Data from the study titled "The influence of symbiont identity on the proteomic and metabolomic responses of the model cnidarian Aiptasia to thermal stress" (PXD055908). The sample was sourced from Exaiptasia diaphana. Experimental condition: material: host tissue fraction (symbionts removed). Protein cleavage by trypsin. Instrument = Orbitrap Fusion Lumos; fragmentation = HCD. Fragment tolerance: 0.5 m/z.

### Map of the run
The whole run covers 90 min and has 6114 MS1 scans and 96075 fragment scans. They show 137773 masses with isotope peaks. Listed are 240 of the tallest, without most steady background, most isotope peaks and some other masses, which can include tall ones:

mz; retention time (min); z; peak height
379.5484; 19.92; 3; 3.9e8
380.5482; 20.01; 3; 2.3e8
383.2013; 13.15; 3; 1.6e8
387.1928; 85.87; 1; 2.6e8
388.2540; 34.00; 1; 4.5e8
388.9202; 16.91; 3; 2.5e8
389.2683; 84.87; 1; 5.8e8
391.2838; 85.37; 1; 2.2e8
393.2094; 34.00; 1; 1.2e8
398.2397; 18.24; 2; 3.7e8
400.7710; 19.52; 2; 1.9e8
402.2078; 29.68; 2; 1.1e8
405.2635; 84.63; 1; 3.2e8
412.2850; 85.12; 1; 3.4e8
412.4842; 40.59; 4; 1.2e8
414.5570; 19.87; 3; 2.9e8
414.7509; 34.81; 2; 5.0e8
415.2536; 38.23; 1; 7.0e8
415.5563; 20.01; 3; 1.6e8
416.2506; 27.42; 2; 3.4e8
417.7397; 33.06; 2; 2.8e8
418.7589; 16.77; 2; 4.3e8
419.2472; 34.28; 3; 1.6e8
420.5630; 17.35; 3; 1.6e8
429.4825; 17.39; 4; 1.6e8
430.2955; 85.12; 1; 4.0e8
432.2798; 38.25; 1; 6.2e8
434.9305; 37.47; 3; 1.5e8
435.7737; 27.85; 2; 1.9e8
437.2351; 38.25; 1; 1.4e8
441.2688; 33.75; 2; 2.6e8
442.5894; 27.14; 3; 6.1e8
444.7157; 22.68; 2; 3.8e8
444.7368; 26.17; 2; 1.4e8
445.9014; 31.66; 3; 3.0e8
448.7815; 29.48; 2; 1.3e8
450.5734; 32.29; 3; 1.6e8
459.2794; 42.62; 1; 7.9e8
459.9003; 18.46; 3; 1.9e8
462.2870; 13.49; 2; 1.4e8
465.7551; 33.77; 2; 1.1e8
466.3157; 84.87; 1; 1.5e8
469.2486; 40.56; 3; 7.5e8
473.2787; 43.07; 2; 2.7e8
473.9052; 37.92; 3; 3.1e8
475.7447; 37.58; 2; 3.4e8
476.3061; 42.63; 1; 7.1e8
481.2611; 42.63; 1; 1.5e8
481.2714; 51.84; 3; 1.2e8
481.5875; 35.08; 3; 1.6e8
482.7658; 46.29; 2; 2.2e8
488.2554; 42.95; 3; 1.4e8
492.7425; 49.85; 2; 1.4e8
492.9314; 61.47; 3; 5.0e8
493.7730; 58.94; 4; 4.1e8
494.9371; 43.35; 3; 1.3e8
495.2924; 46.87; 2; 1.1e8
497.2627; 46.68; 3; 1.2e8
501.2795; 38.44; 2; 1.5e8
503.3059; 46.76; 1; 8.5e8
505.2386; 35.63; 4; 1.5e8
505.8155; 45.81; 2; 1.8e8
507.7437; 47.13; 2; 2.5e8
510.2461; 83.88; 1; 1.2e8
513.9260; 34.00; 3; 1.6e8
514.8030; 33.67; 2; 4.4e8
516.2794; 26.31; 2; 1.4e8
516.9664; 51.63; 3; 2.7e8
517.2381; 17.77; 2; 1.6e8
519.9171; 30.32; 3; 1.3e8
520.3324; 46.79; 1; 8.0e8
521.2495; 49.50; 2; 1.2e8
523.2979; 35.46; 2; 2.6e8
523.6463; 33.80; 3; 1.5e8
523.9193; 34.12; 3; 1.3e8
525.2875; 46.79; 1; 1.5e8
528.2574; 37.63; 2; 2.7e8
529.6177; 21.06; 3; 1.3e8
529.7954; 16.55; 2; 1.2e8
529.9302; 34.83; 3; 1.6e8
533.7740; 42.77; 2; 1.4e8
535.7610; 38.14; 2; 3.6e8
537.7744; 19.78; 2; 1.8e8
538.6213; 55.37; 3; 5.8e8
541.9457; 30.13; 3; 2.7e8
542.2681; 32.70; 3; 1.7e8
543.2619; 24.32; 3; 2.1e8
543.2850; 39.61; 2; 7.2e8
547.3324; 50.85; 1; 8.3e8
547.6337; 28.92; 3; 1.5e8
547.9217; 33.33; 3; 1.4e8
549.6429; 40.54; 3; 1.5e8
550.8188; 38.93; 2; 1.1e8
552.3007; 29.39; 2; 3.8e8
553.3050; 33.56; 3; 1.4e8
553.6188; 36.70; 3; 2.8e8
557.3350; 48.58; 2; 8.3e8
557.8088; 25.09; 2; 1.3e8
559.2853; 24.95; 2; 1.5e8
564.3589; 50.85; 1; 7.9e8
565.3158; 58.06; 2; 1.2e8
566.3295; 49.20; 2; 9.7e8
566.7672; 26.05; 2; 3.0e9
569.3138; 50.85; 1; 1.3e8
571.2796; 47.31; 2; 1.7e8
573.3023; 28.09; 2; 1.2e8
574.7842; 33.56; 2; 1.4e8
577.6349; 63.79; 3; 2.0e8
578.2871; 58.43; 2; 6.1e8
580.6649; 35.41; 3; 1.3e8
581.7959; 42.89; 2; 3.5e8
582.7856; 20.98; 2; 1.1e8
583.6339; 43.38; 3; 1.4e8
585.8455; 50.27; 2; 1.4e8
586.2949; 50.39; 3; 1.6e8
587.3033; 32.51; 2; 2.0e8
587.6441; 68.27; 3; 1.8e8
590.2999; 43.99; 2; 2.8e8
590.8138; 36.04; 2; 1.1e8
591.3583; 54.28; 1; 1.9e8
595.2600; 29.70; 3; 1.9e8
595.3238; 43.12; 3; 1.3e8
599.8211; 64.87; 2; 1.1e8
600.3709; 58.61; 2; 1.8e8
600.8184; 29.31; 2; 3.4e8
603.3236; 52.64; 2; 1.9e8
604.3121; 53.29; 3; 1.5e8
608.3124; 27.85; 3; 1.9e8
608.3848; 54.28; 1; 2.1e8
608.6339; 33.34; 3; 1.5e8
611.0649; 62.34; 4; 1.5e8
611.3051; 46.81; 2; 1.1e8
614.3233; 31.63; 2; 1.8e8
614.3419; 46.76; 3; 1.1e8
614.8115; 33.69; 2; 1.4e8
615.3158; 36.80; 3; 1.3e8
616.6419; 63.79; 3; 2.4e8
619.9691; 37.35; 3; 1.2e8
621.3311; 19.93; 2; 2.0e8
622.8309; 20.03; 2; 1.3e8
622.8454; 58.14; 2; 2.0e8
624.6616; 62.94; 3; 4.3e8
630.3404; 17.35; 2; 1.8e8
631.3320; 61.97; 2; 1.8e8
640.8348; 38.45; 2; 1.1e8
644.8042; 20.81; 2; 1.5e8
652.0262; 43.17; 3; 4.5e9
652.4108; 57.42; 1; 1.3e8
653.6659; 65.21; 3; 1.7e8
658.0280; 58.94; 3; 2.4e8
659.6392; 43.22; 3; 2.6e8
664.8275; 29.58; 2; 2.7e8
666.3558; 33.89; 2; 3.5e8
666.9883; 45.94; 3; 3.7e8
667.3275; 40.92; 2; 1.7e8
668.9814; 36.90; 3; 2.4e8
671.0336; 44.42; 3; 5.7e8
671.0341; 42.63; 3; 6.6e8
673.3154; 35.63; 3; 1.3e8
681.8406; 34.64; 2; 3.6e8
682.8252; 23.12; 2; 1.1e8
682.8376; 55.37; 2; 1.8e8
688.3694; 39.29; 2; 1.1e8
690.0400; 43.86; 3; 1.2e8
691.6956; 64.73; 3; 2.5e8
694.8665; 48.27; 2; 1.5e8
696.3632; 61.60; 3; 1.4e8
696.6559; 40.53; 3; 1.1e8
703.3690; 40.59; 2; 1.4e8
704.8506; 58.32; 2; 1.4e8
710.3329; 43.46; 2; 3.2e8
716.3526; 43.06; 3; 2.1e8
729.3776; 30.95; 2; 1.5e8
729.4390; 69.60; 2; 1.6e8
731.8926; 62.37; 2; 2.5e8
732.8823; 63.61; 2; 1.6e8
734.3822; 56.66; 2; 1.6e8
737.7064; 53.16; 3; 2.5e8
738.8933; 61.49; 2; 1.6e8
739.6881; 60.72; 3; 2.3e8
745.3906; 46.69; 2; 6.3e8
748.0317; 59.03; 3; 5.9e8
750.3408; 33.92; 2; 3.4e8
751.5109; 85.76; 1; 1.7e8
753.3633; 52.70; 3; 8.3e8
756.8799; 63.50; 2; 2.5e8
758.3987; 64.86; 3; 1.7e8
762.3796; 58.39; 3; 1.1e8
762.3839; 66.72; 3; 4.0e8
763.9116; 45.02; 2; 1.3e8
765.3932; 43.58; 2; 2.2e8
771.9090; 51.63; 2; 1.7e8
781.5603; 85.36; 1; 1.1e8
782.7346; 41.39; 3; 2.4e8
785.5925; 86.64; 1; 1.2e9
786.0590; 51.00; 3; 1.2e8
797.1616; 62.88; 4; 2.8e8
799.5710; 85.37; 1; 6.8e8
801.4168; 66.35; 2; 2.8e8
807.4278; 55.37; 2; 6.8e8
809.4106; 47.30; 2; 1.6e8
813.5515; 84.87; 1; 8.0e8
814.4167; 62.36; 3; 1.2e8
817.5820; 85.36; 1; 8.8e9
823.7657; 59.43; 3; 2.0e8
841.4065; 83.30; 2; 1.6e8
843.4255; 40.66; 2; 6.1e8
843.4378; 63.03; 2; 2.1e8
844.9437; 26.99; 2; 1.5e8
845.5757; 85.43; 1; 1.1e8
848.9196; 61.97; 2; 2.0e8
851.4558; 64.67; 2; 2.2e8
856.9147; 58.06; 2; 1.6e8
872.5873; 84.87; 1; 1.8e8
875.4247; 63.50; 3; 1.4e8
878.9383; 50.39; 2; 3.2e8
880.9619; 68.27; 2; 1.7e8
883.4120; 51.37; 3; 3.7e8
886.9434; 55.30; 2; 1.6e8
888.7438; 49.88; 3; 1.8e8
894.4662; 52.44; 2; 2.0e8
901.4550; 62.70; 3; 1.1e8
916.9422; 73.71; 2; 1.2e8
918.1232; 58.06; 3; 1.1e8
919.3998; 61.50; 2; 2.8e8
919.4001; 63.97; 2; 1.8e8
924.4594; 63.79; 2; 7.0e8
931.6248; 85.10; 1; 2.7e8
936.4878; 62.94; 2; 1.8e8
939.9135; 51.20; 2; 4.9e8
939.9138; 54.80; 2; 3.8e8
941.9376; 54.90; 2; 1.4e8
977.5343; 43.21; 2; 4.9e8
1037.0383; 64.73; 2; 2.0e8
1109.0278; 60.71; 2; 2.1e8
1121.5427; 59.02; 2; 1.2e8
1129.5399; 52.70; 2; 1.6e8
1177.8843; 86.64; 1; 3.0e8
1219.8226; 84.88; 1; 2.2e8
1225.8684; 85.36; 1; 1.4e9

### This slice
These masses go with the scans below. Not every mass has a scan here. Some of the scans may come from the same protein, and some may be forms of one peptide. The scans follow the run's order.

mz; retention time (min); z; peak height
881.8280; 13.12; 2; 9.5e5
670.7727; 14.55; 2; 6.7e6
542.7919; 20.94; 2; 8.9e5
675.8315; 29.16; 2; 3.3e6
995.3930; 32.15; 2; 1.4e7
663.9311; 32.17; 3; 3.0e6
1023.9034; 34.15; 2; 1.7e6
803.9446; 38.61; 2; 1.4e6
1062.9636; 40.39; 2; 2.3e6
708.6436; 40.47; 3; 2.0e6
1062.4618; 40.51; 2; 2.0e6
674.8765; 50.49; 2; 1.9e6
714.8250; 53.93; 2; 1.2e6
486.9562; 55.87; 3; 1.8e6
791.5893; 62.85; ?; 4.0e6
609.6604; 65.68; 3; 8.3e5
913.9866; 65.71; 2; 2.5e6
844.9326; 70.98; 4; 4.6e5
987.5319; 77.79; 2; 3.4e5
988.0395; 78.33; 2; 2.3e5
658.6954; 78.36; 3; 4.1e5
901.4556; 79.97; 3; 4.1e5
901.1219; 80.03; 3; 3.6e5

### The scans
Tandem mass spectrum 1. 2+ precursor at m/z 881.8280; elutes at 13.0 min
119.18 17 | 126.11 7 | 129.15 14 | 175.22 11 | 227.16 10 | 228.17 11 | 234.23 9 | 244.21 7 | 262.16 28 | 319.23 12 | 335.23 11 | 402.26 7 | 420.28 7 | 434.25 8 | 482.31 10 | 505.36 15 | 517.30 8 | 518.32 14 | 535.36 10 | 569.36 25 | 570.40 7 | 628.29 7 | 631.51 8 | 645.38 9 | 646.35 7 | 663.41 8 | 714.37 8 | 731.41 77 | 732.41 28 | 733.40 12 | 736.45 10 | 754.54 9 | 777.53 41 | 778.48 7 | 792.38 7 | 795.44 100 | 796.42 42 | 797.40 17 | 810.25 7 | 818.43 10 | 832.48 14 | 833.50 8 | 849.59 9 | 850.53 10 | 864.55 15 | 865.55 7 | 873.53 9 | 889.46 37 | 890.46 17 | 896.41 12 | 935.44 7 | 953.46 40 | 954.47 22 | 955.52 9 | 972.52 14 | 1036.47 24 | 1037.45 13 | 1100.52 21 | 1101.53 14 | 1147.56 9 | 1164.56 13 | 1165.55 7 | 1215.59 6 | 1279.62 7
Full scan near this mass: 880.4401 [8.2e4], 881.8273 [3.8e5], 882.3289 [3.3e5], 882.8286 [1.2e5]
Leading candidate: TC[Carbamidomethyl]GTDQM[Oxidation]GTPESM[Oxidation]C[Carbamidomethyl]R (prob. 0.99)
Peak assignments: 175.22 = y1; 234.23 = a2; 244.21 = b2-H2O; 262.16 = b2; 319.23 = b3; 335.23 = y2; 402.26 = b4-H2O; 420.28 = b4; 482.31 = y3; 517.30 = b5-H2O; 535.36 = b5; 569.36 = y4; 570.40 = y4 isotope; 645.38 = b6-H2O; 663.41 = b6; 792.38 = b7-H2O; 795.44 = y6; 796.42 = y6 isotope; 810.25 = b7; 896.41 = y7; 935.44 = y8-H2O; 953.46 = y8; 954.47 = y8 isotope; 1100.52 = y9; 1101.53 = y9 isotope

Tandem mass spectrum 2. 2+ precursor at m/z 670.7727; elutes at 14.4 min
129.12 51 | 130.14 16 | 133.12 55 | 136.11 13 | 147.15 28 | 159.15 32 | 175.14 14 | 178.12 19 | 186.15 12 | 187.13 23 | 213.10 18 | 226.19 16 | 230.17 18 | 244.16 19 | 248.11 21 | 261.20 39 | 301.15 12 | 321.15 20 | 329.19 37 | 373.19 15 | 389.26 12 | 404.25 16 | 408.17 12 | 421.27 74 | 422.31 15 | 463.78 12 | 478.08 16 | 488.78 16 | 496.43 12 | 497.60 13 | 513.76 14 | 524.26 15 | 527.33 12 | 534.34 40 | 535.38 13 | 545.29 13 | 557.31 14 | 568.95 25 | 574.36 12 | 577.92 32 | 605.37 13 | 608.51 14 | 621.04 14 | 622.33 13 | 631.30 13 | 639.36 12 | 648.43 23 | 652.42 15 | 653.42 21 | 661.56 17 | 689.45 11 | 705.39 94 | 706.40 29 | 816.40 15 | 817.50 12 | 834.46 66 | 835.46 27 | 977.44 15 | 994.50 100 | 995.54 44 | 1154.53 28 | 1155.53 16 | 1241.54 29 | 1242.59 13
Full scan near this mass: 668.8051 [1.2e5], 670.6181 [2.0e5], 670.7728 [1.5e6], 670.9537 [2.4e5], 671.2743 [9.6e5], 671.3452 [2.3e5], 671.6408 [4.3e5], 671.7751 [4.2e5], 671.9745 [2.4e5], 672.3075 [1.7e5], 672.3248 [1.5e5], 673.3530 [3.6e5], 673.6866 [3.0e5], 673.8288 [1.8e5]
Leading candidate: VSC[Carbamidomethyl]C[Carbamidomethyl]EGNLC[Carbamidomethyl]NK (prob. 0.99)
Peak assignments: 129.12 = y1-H2O; 147.15 = y1; 159.15 = a2; 187.13 = b2; 244.16 = y2-NH3; 261.20 = y2; 329.19 = b3-H2O; 404.25 = y3-NH3; 421.27 = y3; 422.31 = y3 isotope; 534.34 = y4; 535.38 = y4 isotope; 577.92 = y9^2; 631.30 = y5-NH3; 648.43 = y5; 705.39 = y6; 706.40 = y6 isotope; 816.40 = y7-H2O; 834.46 = y7; 835.46 = y7 isotope; 977.44 = y8-NH3; 994.50 = y8; 995.54 = y8 isotope; 1154.53 = y9; 1155.53 = y9 isotope; 1241.54 = y10; 1242.59 = y10 isotope

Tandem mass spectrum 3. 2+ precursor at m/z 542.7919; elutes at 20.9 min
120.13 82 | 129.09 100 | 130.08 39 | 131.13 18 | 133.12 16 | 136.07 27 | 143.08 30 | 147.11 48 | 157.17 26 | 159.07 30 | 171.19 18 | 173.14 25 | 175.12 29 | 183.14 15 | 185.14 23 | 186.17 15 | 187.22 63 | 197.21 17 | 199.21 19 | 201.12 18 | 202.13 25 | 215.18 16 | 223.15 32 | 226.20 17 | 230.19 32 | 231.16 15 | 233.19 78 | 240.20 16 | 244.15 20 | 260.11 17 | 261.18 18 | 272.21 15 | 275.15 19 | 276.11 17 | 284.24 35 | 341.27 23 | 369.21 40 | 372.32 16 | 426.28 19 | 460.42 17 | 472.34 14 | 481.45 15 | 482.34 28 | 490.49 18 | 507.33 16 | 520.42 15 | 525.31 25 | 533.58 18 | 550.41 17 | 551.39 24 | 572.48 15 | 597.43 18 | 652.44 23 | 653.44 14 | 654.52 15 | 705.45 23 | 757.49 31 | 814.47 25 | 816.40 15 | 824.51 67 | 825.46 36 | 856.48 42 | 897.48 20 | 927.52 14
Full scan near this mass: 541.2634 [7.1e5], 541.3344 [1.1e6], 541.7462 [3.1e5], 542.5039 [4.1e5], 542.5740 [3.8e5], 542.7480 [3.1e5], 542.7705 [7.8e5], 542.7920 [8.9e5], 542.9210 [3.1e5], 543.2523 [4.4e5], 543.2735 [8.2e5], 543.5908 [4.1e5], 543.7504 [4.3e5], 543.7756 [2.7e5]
Leading candidate: FLGDTPAVHK (prob. 0.65) or something unlisted (prob. 0.35)
Peak assignments: 129.09 = y1-H2O; 147.11 = y1; 233.19 = a2; 261.18 = b2; 284.24 = y2; 551.39 = y5; 652.44 = y6; 824.51 = y8; 825.46 = y8 isotope

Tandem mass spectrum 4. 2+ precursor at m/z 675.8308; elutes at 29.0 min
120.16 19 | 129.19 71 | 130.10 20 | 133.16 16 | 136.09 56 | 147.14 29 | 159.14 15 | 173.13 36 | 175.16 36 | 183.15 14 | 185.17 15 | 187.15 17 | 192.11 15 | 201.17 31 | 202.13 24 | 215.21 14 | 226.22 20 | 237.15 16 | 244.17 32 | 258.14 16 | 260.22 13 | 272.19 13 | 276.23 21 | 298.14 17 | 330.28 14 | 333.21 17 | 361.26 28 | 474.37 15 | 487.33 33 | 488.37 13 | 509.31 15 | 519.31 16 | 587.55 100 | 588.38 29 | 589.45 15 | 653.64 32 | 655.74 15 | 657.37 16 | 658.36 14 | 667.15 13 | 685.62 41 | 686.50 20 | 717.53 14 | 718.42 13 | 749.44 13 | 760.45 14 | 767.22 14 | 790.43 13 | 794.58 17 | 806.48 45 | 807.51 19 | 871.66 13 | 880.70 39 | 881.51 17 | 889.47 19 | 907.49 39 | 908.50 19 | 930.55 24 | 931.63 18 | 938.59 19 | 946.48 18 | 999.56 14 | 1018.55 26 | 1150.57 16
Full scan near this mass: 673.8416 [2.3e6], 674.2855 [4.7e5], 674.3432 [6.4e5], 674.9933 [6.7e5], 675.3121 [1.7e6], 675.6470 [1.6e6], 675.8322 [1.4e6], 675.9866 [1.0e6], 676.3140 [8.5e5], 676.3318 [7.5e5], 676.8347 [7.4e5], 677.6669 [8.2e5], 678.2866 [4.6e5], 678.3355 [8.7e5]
Leading candidate: LSDQTGC[Carbamidomethyl]DITIK (prob. 0.99)
Peak assignments: 129.19 = y1-H2O; 147.14 = y1; 173.13 = a2; 183.15 = b2-H2O; 201.17 = b2; 260.22 = y2; 298.14 = b3-H2O; 361.26 = y3; 474.37 = y4; 667.15 = precursor-H2O^2; 749.44 = y6; 806.48 = y7; 807.51 = y7 isotope; 889.47 = y8-H2O; 907.49 = y8; 908.50 = y8 isotope; 1018.55 = y9-NH3; 1150.57 = y10

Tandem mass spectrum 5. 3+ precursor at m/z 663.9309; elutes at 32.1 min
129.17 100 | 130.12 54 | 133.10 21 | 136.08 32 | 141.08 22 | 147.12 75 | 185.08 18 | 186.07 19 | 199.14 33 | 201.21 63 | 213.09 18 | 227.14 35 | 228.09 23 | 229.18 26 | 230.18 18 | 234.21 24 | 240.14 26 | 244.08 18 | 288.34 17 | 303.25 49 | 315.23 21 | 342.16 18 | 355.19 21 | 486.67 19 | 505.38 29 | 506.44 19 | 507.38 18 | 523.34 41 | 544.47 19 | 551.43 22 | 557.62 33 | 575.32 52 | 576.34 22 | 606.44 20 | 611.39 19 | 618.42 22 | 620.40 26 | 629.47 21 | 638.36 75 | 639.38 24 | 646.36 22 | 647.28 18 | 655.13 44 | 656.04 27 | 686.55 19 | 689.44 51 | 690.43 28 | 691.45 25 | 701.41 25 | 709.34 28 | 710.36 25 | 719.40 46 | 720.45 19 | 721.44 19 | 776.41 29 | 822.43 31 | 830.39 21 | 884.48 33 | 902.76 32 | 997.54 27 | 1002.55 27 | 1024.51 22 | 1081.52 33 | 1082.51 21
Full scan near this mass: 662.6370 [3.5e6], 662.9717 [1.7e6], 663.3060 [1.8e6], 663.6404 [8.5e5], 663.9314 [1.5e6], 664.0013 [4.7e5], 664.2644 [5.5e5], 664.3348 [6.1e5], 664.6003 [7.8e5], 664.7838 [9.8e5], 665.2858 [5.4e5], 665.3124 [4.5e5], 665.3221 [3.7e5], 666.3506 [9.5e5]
Leading candidate: DLSC[Carbamidomethyl]YAC[Carbamidomethyl]GSEQGSPEDSK (prob. 0.90)
Peak assignments: 129.17 = y1-H2O; 136.08 = Y immonium; 147.12 = y1; 201.21 = a2; 229.18 = b2; 234.21 = y2; 288.34 = y5^2 or a3; 575.32 = y5; 576.34 = y5 isotope; 701.41 = y7-H2O; 719.40 = y7; 720.45 = y7 isotope; 830.39 = y8-NH3

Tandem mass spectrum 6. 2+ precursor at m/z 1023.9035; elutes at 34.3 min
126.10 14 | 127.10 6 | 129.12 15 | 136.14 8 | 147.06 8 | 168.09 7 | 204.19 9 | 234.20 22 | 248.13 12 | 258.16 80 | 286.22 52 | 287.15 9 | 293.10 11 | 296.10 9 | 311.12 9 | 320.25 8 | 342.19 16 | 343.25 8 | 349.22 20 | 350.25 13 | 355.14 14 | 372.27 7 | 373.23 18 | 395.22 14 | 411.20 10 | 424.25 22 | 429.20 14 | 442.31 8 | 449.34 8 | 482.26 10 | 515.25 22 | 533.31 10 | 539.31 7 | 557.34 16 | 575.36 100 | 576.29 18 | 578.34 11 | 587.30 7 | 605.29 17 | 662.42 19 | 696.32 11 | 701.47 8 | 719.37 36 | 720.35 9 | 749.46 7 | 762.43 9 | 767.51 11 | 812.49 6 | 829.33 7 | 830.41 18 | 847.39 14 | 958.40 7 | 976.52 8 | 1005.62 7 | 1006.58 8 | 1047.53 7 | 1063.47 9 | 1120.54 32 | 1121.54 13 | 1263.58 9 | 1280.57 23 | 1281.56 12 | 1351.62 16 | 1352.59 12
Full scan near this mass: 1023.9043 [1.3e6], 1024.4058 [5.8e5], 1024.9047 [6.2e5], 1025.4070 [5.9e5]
Relative to scan 5, the neutral mass is about 57.02 Da heavier. Shared peaks include scan 5's y1, y2, y5 and y7. Moved by the same mass: that scan's b2 to 286.22.
Leading candidate: [Carbamidomethyl]-DLSC[Carbamidomethyl]YAC[Carbamidomethyl]GSEQGSPEDSK (prob. 0.70) or something unlisted (prob. 0.30)
Peak assignments: 129.12 = y1-H2O; 136.14 = Y immonium; 147.06 = y1; 234.20 = y2; 258.16 = a2; 286.22 = b2; 349.22 = y3; 355.14 = b3-H2O; 373.23 = b3; 515.25 = b4-H2O; 533.31 = b4; 557.34 = y5-H2O; 575.36 = y5; 576.29 = y5 isotope; 662.42 = y6; 696.32 = b5; 701.47 = y7-H2O; 719.37 = y7; 720.35 = y7 isotope; 767.51 = b6; 830.41 = y8-NH3; 847.39 = y8; 958.40 = y9-H2O; 976.52 = y9; 1063.47 = y10; 1120.54 = y11; 1121.54 = y11 isotope; 1263.58 = y12-NH3; 1280.57 = y12; 1281.56 = y12 isotope; 1351.62 = y13; 1352.59 = y13 isotope

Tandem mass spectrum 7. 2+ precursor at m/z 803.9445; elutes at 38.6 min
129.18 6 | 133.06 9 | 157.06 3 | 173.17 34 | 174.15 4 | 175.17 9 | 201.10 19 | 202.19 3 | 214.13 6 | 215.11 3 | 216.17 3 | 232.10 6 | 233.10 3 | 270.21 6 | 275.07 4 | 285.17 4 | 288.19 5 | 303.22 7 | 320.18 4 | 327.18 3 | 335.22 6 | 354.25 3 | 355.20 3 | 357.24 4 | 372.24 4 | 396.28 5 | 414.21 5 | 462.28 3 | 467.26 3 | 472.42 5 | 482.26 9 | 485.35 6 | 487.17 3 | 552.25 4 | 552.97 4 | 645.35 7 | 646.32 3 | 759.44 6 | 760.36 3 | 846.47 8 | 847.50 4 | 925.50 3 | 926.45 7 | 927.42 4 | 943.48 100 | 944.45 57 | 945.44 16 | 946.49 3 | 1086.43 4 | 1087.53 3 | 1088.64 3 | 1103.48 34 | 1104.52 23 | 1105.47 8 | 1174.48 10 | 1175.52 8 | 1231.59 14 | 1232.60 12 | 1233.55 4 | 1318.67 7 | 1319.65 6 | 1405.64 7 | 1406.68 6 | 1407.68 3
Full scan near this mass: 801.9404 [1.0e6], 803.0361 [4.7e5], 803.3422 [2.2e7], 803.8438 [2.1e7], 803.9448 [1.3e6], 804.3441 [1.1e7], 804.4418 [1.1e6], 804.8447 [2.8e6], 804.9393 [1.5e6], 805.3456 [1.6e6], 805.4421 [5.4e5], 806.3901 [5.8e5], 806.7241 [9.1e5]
Leading candidate: unassigned

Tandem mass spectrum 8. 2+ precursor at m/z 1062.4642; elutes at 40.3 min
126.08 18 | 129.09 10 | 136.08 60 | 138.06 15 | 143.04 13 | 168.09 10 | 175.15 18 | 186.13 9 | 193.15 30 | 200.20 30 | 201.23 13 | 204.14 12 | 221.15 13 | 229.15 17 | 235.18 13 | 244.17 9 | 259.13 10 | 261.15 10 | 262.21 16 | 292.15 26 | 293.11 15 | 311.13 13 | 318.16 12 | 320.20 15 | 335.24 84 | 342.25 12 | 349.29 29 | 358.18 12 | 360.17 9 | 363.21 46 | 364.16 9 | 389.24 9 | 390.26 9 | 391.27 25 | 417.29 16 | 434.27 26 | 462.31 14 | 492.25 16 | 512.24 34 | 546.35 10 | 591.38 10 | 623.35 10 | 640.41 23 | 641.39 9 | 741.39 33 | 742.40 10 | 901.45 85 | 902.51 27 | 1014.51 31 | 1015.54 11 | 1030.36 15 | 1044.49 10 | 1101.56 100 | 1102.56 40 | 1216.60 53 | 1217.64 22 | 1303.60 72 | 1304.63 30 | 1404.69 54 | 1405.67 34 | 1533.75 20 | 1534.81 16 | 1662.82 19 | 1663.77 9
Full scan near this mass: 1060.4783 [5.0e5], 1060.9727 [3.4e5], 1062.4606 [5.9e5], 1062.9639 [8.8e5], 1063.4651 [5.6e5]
Leading candidate: AAGYVEETSDSIC[Carbamidomethyl]TQYSSR (prob. 0.99)
Peak assignments: 126.08 = b2-NH3; 136.08 = Y immonium; 143.04 = b2; 175.15 = y1; 200.20 = b3; 244.17 = y2-H2O; 262.21 = y2; 335.24 = a4; 349.29 = y3; 363.21 = b4; 364.16 = b4 isotope; 434.27 = a5; 462.31 = b5; 512.24 = y4; 591.38 = b6; 623.35 = y5-NH3; 640.41 = y5; 641.39 = y5 isotope; 741.39 = y6; 742.40 = y6 isotope; 901.45 = y7; 902.51 = y7 isotope; 1014.51 = y8; 1015.54 = y8 isotope; 1101.56 = y9; 1102.56 = y9 isotope; 1216.60 = y10; 1217.64 = y10 isotope; 1303.60 = y11; 1304.63 = y11 isotope; 1404.69 = y12; 1405.67 = y12 isotope; 1533.75 = y13; 1534.81 = y13 isotope; 1662.82 = y14; 1663.77 = y14 isotope

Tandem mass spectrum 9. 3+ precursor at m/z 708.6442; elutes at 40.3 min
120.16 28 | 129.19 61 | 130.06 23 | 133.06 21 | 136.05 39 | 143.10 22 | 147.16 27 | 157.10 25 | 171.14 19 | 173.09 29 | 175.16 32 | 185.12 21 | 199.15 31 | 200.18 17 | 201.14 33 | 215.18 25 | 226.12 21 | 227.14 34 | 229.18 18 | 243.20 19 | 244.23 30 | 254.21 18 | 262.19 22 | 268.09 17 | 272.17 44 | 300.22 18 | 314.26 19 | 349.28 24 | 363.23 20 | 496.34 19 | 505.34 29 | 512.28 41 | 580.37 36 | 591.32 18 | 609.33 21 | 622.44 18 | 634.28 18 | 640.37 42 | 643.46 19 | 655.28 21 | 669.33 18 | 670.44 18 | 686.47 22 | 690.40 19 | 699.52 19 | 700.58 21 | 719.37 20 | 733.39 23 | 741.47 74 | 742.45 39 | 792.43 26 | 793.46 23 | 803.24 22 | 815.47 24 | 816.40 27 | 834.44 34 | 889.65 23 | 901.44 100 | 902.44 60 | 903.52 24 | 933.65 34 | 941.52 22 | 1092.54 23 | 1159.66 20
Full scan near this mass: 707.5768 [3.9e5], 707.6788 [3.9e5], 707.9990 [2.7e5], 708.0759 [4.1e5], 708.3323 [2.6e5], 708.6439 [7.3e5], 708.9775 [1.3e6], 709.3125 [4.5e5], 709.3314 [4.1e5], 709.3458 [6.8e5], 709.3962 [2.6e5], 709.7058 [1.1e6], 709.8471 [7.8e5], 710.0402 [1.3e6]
Same neutral mass as scan 8, in a different charge state and at about the same time. Recurring here: scan 8's b6, y1, y2, y3, y4, y5, y6 and y7.
Leading candidate: AAGYVEETSDSIC[Carbamidomethyl]TQYSSR (prob. 0.99)
Peak assignments: 136.05 = Y immonium; 143.10 = b2; 175.16 = y1; 244.23 = y2-H2O; 262.19 = y2; 349.28 = y3; 363.23 = b4; 512.28 = y4; 591.32 = b6; 640.37 = y5; 643.46 = y11-H2O^2; 741.47 = y6; 742.45 = y6 isotope; 901.44 = y7; 902.44 = y7 isotope; 1092.54 = b11-H2O

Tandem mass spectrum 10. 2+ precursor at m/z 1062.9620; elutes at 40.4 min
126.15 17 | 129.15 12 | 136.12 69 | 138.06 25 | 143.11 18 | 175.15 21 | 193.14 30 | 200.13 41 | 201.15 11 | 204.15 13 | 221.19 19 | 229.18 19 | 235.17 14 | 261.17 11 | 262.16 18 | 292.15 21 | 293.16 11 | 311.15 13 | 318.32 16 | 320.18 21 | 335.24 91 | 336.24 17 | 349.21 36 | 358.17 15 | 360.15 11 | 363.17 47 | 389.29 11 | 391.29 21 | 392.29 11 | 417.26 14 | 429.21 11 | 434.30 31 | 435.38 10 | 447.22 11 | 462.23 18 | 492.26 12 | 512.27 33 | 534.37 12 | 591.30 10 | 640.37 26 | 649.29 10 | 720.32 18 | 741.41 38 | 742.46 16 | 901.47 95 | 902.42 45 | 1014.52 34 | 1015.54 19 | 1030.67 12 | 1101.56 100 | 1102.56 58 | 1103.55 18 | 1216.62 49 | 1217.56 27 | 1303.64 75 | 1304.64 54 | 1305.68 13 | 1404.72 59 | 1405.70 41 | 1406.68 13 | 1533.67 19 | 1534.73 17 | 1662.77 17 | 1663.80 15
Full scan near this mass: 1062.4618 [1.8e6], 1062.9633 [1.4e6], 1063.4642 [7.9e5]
Leading candidate: AAGYVEETSDSIC[Carbamidomethyl]TQYSSR with an M+1 precursor (prob. 0.99)
Peak assignments: 126.15 = b2-NH3; 136.12 = Y immonium; 143.11 = b2; 175.15 = y1; 200.13 = b3; 262.16 = y2; 335.24 = a4; 349.21 = y3; 363.17 = b4; 434.30 = a5; 462.23 = b5; 512.27 = y4; 591.30 = b6; 640.37 = y5; 720.32 = b7; 741.41 = y6; 742.46 = y6 isotope; 901.47 = y7; 902.42 = y7 isotope; 1014.52 = y8; 1015.54 = y8 isotope; 1101.56 = y9; 1102.56 = y9 isotope; 1216.62 = y10; 1217.56 = y10 isotope; 1303.64 = y11; 1304.64 = y11 isotope; 1404.72 = y12; 1405.70 = y12 isotope; 1533.67 = y13; 1534.73 = y13 isotope; 1662.77 = y14; 1663.80 = y14 isotope

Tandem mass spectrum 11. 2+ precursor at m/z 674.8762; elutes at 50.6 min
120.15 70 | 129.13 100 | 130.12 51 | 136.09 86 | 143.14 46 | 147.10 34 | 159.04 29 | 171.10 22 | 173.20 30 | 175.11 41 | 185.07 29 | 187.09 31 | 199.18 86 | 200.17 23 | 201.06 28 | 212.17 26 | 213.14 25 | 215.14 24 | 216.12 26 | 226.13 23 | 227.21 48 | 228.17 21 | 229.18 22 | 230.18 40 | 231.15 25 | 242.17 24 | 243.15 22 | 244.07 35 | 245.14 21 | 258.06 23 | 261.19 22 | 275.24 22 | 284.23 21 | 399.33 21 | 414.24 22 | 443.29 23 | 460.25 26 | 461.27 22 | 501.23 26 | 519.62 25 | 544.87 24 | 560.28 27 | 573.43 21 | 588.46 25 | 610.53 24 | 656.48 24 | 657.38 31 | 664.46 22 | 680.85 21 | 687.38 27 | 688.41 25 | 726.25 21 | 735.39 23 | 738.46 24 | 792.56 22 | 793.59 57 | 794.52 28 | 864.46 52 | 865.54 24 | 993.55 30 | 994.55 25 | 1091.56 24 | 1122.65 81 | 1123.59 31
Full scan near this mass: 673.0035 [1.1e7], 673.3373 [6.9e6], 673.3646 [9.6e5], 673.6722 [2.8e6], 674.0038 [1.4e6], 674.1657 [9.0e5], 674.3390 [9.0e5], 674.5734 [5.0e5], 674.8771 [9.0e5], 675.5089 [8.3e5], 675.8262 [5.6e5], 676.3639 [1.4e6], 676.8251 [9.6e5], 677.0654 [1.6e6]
Leading candidate: LIEEAGYIIATR (prob. 0.99)
Peak assignments: 136.09 = Y immonium; 175.11 = y1; 199.18 = a2; 227.21 = b2; 443.29 = y4-NH3; 460.25 = y4; 573.43 = y5; 793.59 = y7; 794.52 = y7 isotope; 864.46 = y8; 865.54 = y8 isotope; 993.55 = y9; 1122.65 = y10; 1123.59 = y10 isotope

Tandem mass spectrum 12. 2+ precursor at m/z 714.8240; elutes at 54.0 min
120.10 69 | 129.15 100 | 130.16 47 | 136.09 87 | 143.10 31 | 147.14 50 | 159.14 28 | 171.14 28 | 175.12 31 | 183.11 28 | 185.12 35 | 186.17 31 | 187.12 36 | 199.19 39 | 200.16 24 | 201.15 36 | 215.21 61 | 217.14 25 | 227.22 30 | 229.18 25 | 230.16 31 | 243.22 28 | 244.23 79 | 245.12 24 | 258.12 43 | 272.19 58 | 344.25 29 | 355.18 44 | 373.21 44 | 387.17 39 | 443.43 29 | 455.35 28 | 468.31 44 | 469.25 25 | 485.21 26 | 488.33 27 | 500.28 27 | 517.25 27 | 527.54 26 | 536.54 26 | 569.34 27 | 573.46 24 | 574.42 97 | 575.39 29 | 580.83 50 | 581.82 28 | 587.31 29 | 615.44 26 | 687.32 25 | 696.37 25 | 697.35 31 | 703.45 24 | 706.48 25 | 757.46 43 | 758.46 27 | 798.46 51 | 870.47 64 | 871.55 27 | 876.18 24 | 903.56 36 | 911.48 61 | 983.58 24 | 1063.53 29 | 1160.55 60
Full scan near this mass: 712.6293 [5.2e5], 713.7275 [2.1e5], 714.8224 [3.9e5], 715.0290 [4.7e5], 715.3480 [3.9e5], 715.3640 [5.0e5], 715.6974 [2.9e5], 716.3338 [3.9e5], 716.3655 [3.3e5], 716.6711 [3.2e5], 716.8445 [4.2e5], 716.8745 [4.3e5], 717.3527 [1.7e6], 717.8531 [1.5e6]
Leading candidate: unknown

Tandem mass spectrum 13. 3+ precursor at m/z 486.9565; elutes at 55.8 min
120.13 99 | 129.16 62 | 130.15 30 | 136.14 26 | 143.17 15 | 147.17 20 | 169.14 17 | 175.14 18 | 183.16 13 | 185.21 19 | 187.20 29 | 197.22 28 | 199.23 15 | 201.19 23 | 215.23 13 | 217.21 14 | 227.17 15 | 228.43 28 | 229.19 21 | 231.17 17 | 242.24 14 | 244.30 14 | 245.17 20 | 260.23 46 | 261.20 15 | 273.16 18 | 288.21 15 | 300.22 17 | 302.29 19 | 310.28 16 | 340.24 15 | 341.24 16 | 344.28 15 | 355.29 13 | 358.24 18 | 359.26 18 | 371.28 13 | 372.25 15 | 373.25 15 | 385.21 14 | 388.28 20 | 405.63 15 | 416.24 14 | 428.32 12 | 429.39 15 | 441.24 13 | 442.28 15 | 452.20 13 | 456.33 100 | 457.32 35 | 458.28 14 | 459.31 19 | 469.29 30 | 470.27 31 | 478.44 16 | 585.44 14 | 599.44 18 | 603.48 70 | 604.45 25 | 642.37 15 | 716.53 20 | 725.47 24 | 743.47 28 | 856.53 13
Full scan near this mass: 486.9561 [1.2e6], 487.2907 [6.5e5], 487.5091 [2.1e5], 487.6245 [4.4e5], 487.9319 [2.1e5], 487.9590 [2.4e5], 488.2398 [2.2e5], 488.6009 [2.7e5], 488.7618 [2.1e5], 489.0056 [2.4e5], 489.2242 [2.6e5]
Leading candidate: VKIDGETLFPVLK (prob. 0.98)
Peak assignments: 120.13 = F immonium; 129.16 = y1-H2O; 147.17 = y1; 242.24 = y2-H2O; 260.23 = y2; 302.29 = y5^2; 341.24 = b3 or y3-H2O; 372.25 = b7^2; 456.33 = y4 or b4; 585.44 = y5-H2O; 603.48 = y5; 604.45 = y5 isotope; 642.37 = b6; 716.53 = y6; 725.47 = b7-H2O; 743.47 = b7; 856.53 = b8

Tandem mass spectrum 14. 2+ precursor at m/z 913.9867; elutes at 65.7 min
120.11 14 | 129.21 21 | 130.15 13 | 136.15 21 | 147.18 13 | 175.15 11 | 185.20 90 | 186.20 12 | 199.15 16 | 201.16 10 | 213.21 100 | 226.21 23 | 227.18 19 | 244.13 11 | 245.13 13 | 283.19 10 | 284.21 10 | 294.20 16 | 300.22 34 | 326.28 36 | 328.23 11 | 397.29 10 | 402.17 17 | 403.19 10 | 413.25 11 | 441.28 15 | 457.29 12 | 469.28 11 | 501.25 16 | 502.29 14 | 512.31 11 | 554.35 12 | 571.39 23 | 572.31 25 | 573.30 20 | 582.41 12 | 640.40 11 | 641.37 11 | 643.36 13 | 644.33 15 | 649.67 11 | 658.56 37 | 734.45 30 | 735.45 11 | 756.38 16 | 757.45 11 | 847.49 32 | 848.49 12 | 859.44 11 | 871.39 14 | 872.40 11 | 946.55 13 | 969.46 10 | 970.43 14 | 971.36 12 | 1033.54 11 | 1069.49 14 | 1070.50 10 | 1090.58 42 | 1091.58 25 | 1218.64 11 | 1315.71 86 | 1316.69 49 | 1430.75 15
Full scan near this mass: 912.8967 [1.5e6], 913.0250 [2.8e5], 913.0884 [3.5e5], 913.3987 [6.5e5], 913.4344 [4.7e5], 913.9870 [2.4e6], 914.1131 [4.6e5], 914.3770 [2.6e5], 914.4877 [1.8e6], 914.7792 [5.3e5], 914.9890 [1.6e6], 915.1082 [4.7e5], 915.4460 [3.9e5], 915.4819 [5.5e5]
Leading candidate: VILADPQGSVLYNYFK (prob. 0.99)
Peak assignments: 120.11 = F immonium; 129.21 = y1-H2O; 136.15 = Y immonium; 147.18 = y1; 185.20 = a2; 213.21 = b2; 294.20 = y2; 326.28 = b3; 397.29 = b4; 457.29 = y3; 512.31 = b5; 554.35 = y4-NH3; 571.39 = y4; 658.56 = y11^2; 734.45 = y5; 735.45 = y5 isotope; 847.49 = y6; 848.49 = y6 isotope; 946.55 = y7; 1033.54 = y8; 1090.58 = y9; 1091.58 = y9 isotope; 1218.64 = y10; 1315.71 = y11; 1316.69 = y11 isotope; 1430.75 = y12

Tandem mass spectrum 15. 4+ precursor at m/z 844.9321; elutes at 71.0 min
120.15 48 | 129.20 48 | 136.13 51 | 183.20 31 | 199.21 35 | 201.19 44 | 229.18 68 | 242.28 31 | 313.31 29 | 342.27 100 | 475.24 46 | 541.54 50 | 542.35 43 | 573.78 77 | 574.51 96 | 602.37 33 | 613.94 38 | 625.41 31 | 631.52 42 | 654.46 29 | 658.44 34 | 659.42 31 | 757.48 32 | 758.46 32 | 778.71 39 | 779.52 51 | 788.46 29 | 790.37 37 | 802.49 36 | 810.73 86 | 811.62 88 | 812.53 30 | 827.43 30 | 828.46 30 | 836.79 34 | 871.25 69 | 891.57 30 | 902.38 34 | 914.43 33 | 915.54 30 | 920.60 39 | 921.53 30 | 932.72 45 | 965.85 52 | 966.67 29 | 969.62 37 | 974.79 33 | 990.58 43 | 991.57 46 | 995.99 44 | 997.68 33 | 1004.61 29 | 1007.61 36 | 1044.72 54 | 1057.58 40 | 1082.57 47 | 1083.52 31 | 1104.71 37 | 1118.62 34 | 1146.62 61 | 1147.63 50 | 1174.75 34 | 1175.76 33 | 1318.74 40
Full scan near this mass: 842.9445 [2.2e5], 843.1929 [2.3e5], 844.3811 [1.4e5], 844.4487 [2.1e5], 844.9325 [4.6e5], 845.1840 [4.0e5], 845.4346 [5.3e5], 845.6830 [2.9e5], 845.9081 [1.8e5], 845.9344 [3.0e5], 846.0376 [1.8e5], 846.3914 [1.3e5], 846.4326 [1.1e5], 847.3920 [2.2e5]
Leading candidate: IDLLQALGADVRPVPVVPFDDPM[Oxidation]NYNHQAR (prob. 0.99)
Peak assignments: 120.15 = F immonium; 136.13 = Y immonium; 201.19 = a2; 229.18 = b2; 313.31 = y5^2; 342.27 = b3; 625.41 = y5; 654.46 = b6; 788.46 = y6; 828.46 = y21^3; 902.38 = y7; 1146.62 = y9; 1147.63 = y9 isotope

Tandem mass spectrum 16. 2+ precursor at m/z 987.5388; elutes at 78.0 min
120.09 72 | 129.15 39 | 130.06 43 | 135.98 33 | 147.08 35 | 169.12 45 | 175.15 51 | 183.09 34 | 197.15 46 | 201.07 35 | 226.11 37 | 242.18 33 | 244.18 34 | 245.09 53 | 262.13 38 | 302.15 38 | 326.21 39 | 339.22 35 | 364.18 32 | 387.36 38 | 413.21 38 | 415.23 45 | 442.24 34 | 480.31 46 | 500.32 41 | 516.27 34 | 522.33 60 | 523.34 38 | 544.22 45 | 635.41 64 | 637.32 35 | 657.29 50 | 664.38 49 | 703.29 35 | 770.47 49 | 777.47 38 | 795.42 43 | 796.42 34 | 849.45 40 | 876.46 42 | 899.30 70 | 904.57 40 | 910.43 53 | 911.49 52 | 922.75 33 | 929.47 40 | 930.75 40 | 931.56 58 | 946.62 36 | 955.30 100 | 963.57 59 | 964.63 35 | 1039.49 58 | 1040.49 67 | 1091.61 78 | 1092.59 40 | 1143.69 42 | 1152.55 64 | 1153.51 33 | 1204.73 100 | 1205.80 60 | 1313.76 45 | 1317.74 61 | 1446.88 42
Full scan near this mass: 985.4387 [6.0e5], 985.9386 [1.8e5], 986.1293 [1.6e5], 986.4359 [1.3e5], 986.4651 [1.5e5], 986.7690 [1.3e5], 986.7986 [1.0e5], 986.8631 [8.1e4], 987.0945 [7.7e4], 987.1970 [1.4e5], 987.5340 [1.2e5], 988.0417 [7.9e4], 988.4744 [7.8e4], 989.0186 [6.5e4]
Leading candidate: IPM[Oxidation]GLEILQNVDTFVIR (prob. 0.99)
Peak assignments: 120.09 = F immonium; 175.15 = y1; 183.09 = a2; 387.36 = y3; 415.23 = b4; 635.41 = y5; 657.29 = b6; 770.47 = b7; 849.45 = y7; 963.57 = y8; 964.63 = y8 isotope; 1091.61 = y9; 1092.59 = y9 isotope; 1204.73 = y10; 1205.80 = y10 isotope; 1317.74 = y11; 1446.88 = y12

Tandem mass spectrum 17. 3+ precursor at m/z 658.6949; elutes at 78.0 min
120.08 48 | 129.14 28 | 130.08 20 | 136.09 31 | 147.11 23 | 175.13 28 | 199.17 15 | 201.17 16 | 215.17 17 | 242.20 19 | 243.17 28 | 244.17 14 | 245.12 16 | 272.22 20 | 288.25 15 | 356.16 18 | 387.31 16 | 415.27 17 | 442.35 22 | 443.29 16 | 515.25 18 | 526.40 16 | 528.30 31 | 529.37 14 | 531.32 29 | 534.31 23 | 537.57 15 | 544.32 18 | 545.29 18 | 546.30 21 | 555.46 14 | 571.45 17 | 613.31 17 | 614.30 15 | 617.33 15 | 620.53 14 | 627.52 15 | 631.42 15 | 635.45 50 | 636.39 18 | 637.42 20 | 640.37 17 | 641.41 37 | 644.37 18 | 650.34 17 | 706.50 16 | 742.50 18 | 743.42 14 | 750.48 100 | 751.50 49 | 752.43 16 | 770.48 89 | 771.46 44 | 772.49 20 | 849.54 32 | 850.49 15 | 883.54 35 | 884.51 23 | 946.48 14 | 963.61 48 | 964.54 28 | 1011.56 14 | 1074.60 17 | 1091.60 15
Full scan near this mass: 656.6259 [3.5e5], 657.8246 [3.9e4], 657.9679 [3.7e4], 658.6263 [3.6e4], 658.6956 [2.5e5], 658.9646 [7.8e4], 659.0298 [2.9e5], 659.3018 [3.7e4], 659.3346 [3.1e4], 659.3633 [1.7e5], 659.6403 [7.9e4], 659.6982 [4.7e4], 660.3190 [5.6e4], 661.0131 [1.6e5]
The same neutral mass as scan 16, at another charge and at about the same time. Shared peaks include scan 16's b4, b7, y1, y3, y5, y7, y8 and y9.
Leading candidate: IPM[Oxidation]GLEILQNVDTFVIR (prob. 0.99)
Peak assignments: 120.08 = F immonium; 175.13 = y1; 288.25 = y2; 387.31 = y3; 415.27 = b4; 442.35 = b8^2; 528.30 = b5; 529.37 = b5 isotope; 534.31 = y4; 546.30 = y9^2; 635.45 = y5; 636.39 = y5 isotope; 742.50 = a7; 750.48 = y6; 751.50 = y6 isotope; 770.48 = b7; 771.46 = b7 isotope; 849.54 = y7; 850.49 = y7 isotope; 883.54 = b8; 884.51 = b8 isotope; 963.61 = y8; 964.54 = y8 isotope; 1011.56 = b9; 1074.60 = y9-NH3; 1091.60 = y9

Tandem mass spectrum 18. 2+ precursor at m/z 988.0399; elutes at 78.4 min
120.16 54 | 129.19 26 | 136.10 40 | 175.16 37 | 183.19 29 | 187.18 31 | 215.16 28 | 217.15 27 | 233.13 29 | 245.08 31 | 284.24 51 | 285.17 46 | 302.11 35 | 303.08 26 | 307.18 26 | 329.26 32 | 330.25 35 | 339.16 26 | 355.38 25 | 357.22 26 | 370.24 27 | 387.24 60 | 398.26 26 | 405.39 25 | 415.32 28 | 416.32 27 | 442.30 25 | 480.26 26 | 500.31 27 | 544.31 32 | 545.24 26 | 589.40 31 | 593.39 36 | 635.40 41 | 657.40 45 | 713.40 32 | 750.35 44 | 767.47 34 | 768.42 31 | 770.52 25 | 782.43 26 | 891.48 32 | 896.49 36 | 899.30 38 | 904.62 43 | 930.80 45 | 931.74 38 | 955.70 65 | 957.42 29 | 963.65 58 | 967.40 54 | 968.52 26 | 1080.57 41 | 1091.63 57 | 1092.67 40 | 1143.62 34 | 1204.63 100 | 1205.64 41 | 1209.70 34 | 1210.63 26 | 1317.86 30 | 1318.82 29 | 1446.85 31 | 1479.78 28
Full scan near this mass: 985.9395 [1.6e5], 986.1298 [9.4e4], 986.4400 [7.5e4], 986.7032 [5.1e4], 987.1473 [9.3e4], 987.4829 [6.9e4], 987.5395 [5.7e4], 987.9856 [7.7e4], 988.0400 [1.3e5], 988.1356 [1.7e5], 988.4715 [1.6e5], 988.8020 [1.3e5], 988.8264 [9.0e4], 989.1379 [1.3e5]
Leading candidate: IPM[Oxidation]GLEILQNVDTFVIR with an M+1 precursor (prob. 0.98)
Peak assignments: 120.16 = F immonium; 175.16 = y1; 183.19 = a2; 330.25 = a3; 370.24 = y3-NH3; 387.24 = y3; 415.32 = b4; 500.31 = a5; 635.40 = y5; 657.40 = b6; 750.35 = y6; 770.52 = b7; 963.65 = y8; 1091.63 = y9; 1092.67 = y9 isotope; 1204.63 = y10; 1205.64 = y10 isotope; 1317.86 = y11; 1318.82 = y11 isotope; 1446.85 = y12

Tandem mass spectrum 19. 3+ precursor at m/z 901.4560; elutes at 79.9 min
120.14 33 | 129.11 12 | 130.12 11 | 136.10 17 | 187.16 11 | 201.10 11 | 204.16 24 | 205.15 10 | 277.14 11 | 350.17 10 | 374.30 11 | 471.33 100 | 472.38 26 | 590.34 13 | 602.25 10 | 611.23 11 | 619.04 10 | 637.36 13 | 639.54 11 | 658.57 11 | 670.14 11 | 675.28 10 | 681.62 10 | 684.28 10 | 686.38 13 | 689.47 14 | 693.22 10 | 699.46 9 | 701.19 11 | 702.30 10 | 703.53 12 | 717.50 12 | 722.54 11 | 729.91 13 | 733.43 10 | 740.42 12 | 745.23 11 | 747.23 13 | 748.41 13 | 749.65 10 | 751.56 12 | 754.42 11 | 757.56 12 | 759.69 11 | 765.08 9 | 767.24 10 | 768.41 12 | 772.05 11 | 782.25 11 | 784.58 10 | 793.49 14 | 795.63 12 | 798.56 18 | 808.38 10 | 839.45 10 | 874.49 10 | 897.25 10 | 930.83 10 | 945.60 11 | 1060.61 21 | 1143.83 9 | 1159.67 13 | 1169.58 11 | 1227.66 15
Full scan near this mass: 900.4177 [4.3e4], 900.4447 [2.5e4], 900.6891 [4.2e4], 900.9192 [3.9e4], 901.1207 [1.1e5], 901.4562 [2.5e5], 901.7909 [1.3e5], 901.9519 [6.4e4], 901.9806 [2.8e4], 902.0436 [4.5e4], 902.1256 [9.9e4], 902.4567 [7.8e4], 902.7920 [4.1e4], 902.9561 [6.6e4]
Leading candidate: YGELSSPYSQGFLLVDFNNVPGIGK with an M+1 precursor (prob. 0.99)
Peak assignments: 120.14 = F immonium; 129.11 = y1-H2O; 136.10 = Y immonium; 187.16 = y2-NH3; 204.16 = y2; 350.17 = b3; 374.30 = y4; 471.33 = y5; 472.38 = y5 isotope; 637.36 = b6; 767.24 = y14^2; 772.05 = b14^2; 795.63 = y15^2; 798.56 = y8; 945.60 = y9; 1060.61 = y10; 1159.67 = y11; 1169.58 = b11

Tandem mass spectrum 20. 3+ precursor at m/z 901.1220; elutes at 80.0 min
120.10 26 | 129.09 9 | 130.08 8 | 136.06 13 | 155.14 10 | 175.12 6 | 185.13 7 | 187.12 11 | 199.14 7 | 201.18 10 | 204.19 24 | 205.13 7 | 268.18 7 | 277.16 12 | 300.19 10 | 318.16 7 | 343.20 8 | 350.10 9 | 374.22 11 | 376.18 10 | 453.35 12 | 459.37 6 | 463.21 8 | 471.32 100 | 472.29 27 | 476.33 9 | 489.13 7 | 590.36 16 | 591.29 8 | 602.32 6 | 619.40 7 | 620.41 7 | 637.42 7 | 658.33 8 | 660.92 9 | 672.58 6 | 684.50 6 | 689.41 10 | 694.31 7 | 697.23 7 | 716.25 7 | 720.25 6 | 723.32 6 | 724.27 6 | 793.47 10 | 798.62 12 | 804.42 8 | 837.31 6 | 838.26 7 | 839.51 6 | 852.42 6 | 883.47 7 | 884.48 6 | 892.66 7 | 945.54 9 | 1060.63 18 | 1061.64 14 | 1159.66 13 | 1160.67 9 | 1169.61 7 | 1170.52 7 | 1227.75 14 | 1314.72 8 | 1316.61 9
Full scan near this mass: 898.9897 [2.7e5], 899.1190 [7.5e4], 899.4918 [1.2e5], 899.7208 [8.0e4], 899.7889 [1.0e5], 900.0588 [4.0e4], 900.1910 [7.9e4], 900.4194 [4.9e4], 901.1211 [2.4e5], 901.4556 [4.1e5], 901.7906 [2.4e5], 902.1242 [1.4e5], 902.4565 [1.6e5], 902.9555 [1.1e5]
Leading candidate: YGELSSPYSQGFLLVDFNNVPGIGK (prob. 0.99)
Peak assignments: 120.10 = F immonium; 129.09 = y1-H2O; 136.06 = Y immonium; 187.12 = y2-NH3; 204.19 = y2; 300.19 = y3-NH3; 350.10 = b3; 374.22 = y4; 453.35 = y5-H2O; 463.21 = b4; 471.32 = y5; 472.29 = y5 isotope; 619.40 = b6-H2O; 637.42 = b6; 684.50 = y7; 798.62 = y8; 945.54 = y9; 1060.63 = y10; 1061.64 = y10 isotope; 1159.66 = y11; 1160.67 = y11 isotope; 1169.61 = b11; 1316.61 = b12

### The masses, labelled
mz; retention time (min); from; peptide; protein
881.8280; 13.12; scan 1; TC[Carbamidomethyl]GTDQM[Oxidation]GTPESM[Oxidation]C[Carbamidomethyl]R; Uncharacterized protein (A0A913XL18)
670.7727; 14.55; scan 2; VSC[Carbamidomethyl]C[Carbamidomethyl]EGNLC[Carbamidomethyl]NK; Uncharacterized protein (A0A913XL18)
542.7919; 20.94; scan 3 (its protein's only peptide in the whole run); FLGDTPAVHK (uncertain); Chitin-binding type-2 domain-containing protein (A0A913YBZ0), if the peptide is right (rests on one peptide)
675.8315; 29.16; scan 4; LSDQTGC[Carbamidomethyl]DITIK; Cysteine synthase 1 (A0A913X0I4)
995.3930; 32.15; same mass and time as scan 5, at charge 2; DLSC[Carbamidomethyl]YAC[Carbamidomethyl]GSEQGSPEDSK; Uncharacterized protein (A0A913XL18)
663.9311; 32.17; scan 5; DLSC[Carbamidomethyl]YAC[Carbamidomethyl]GSEQGSPEDSK; Uncharacterized protein (A0A913XL18)
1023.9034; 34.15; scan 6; [Carbamidomethyl]-DLSC[Carbamidomethyl]YAC[Carbamidomethyl]GSEQGSPEDSK (uncertain); Uncharacterized protein (A0A913XL18), if the peptide is right
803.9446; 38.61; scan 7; unlabelled; -
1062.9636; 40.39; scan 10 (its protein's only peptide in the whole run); AAGYVEETSDSIC[Carbamidomethyl]TQYSSR with an M+1 precursor; Uncharacterized protein (A0A913YBV5) (rests on one peptide)
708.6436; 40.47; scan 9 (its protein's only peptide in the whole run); AAGYVEETSDSIC[Carbamidomethyl]TQYSSR; Uncharacterized protein (A0A913YBV5) (rests on one peptide)
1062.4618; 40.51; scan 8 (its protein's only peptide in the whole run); AAGYVEETSDSIC[Carbamidomethyl]TQYSSR; Uncharacterized protein (A0A913YBV5) (rests on one peptide)
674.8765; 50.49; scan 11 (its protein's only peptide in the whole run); LIEEAGYIIATR; HotDog ACOT-type domain-containing protein (A0A913XYL9) (rests on one peptide)
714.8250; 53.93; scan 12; unlabelled; -
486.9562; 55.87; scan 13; VKIDGETLFPVLK; Uncharacterized protein (A0A913Y989)
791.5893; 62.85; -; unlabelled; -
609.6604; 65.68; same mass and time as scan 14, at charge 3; VILADPQGSVLYNYFK; Cysteine synthase 1 (A0A913X0I4)
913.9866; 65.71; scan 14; VILADPQGSVLYNYFK; Cysteine synthase 1 (A0A913X0I4)
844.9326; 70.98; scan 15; IDLLQALGADVRPVPVVPFDDPM[Oxidation]NYNHQAR; Cysteine synthase 1 (A0A913X0I4)
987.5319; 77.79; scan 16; IPM[Oxidation]GLEILQNVDTFVIR; Phospholipid scramblase (A0A913XQE6)
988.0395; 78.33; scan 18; IPM[Oxidation]GLEILQNVDTFVIR with an M+1 precursor; Phospholipid scramblase (A0A913XQE6)
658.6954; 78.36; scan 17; IPM[Oxidation]GLEILQNVDTFVIR; Phospholipid scramblase (A0A913XQE6)
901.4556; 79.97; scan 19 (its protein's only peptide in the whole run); YGELSSPYSQGFLLVDFNNVPGIGK with an M+1 precursor; Uncharacterized protein (A0A913XXJ1) (rests on one peptide)
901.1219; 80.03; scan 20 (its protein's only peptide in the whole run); YGELSSPYSQGFLLVDFNNVPGIGK; Uncharacterized protein (A0A913XXJ1) (rests on one peptide)

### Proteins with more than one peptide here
- Scans 1, 2 and 5: 3 peptides of Uncharacterized protein (A0A913XL18). These scans cover residues 142-159, 167-181 and 228-238 of its 268 residues. Scan 6 may belong here too.
- Scans 4, 14 and 15: 3 peptides of Cysteine synthase 1 (A0A913X0I4). These scans cover residues 47-58, 128-157 and 226-241 of its 360 residues.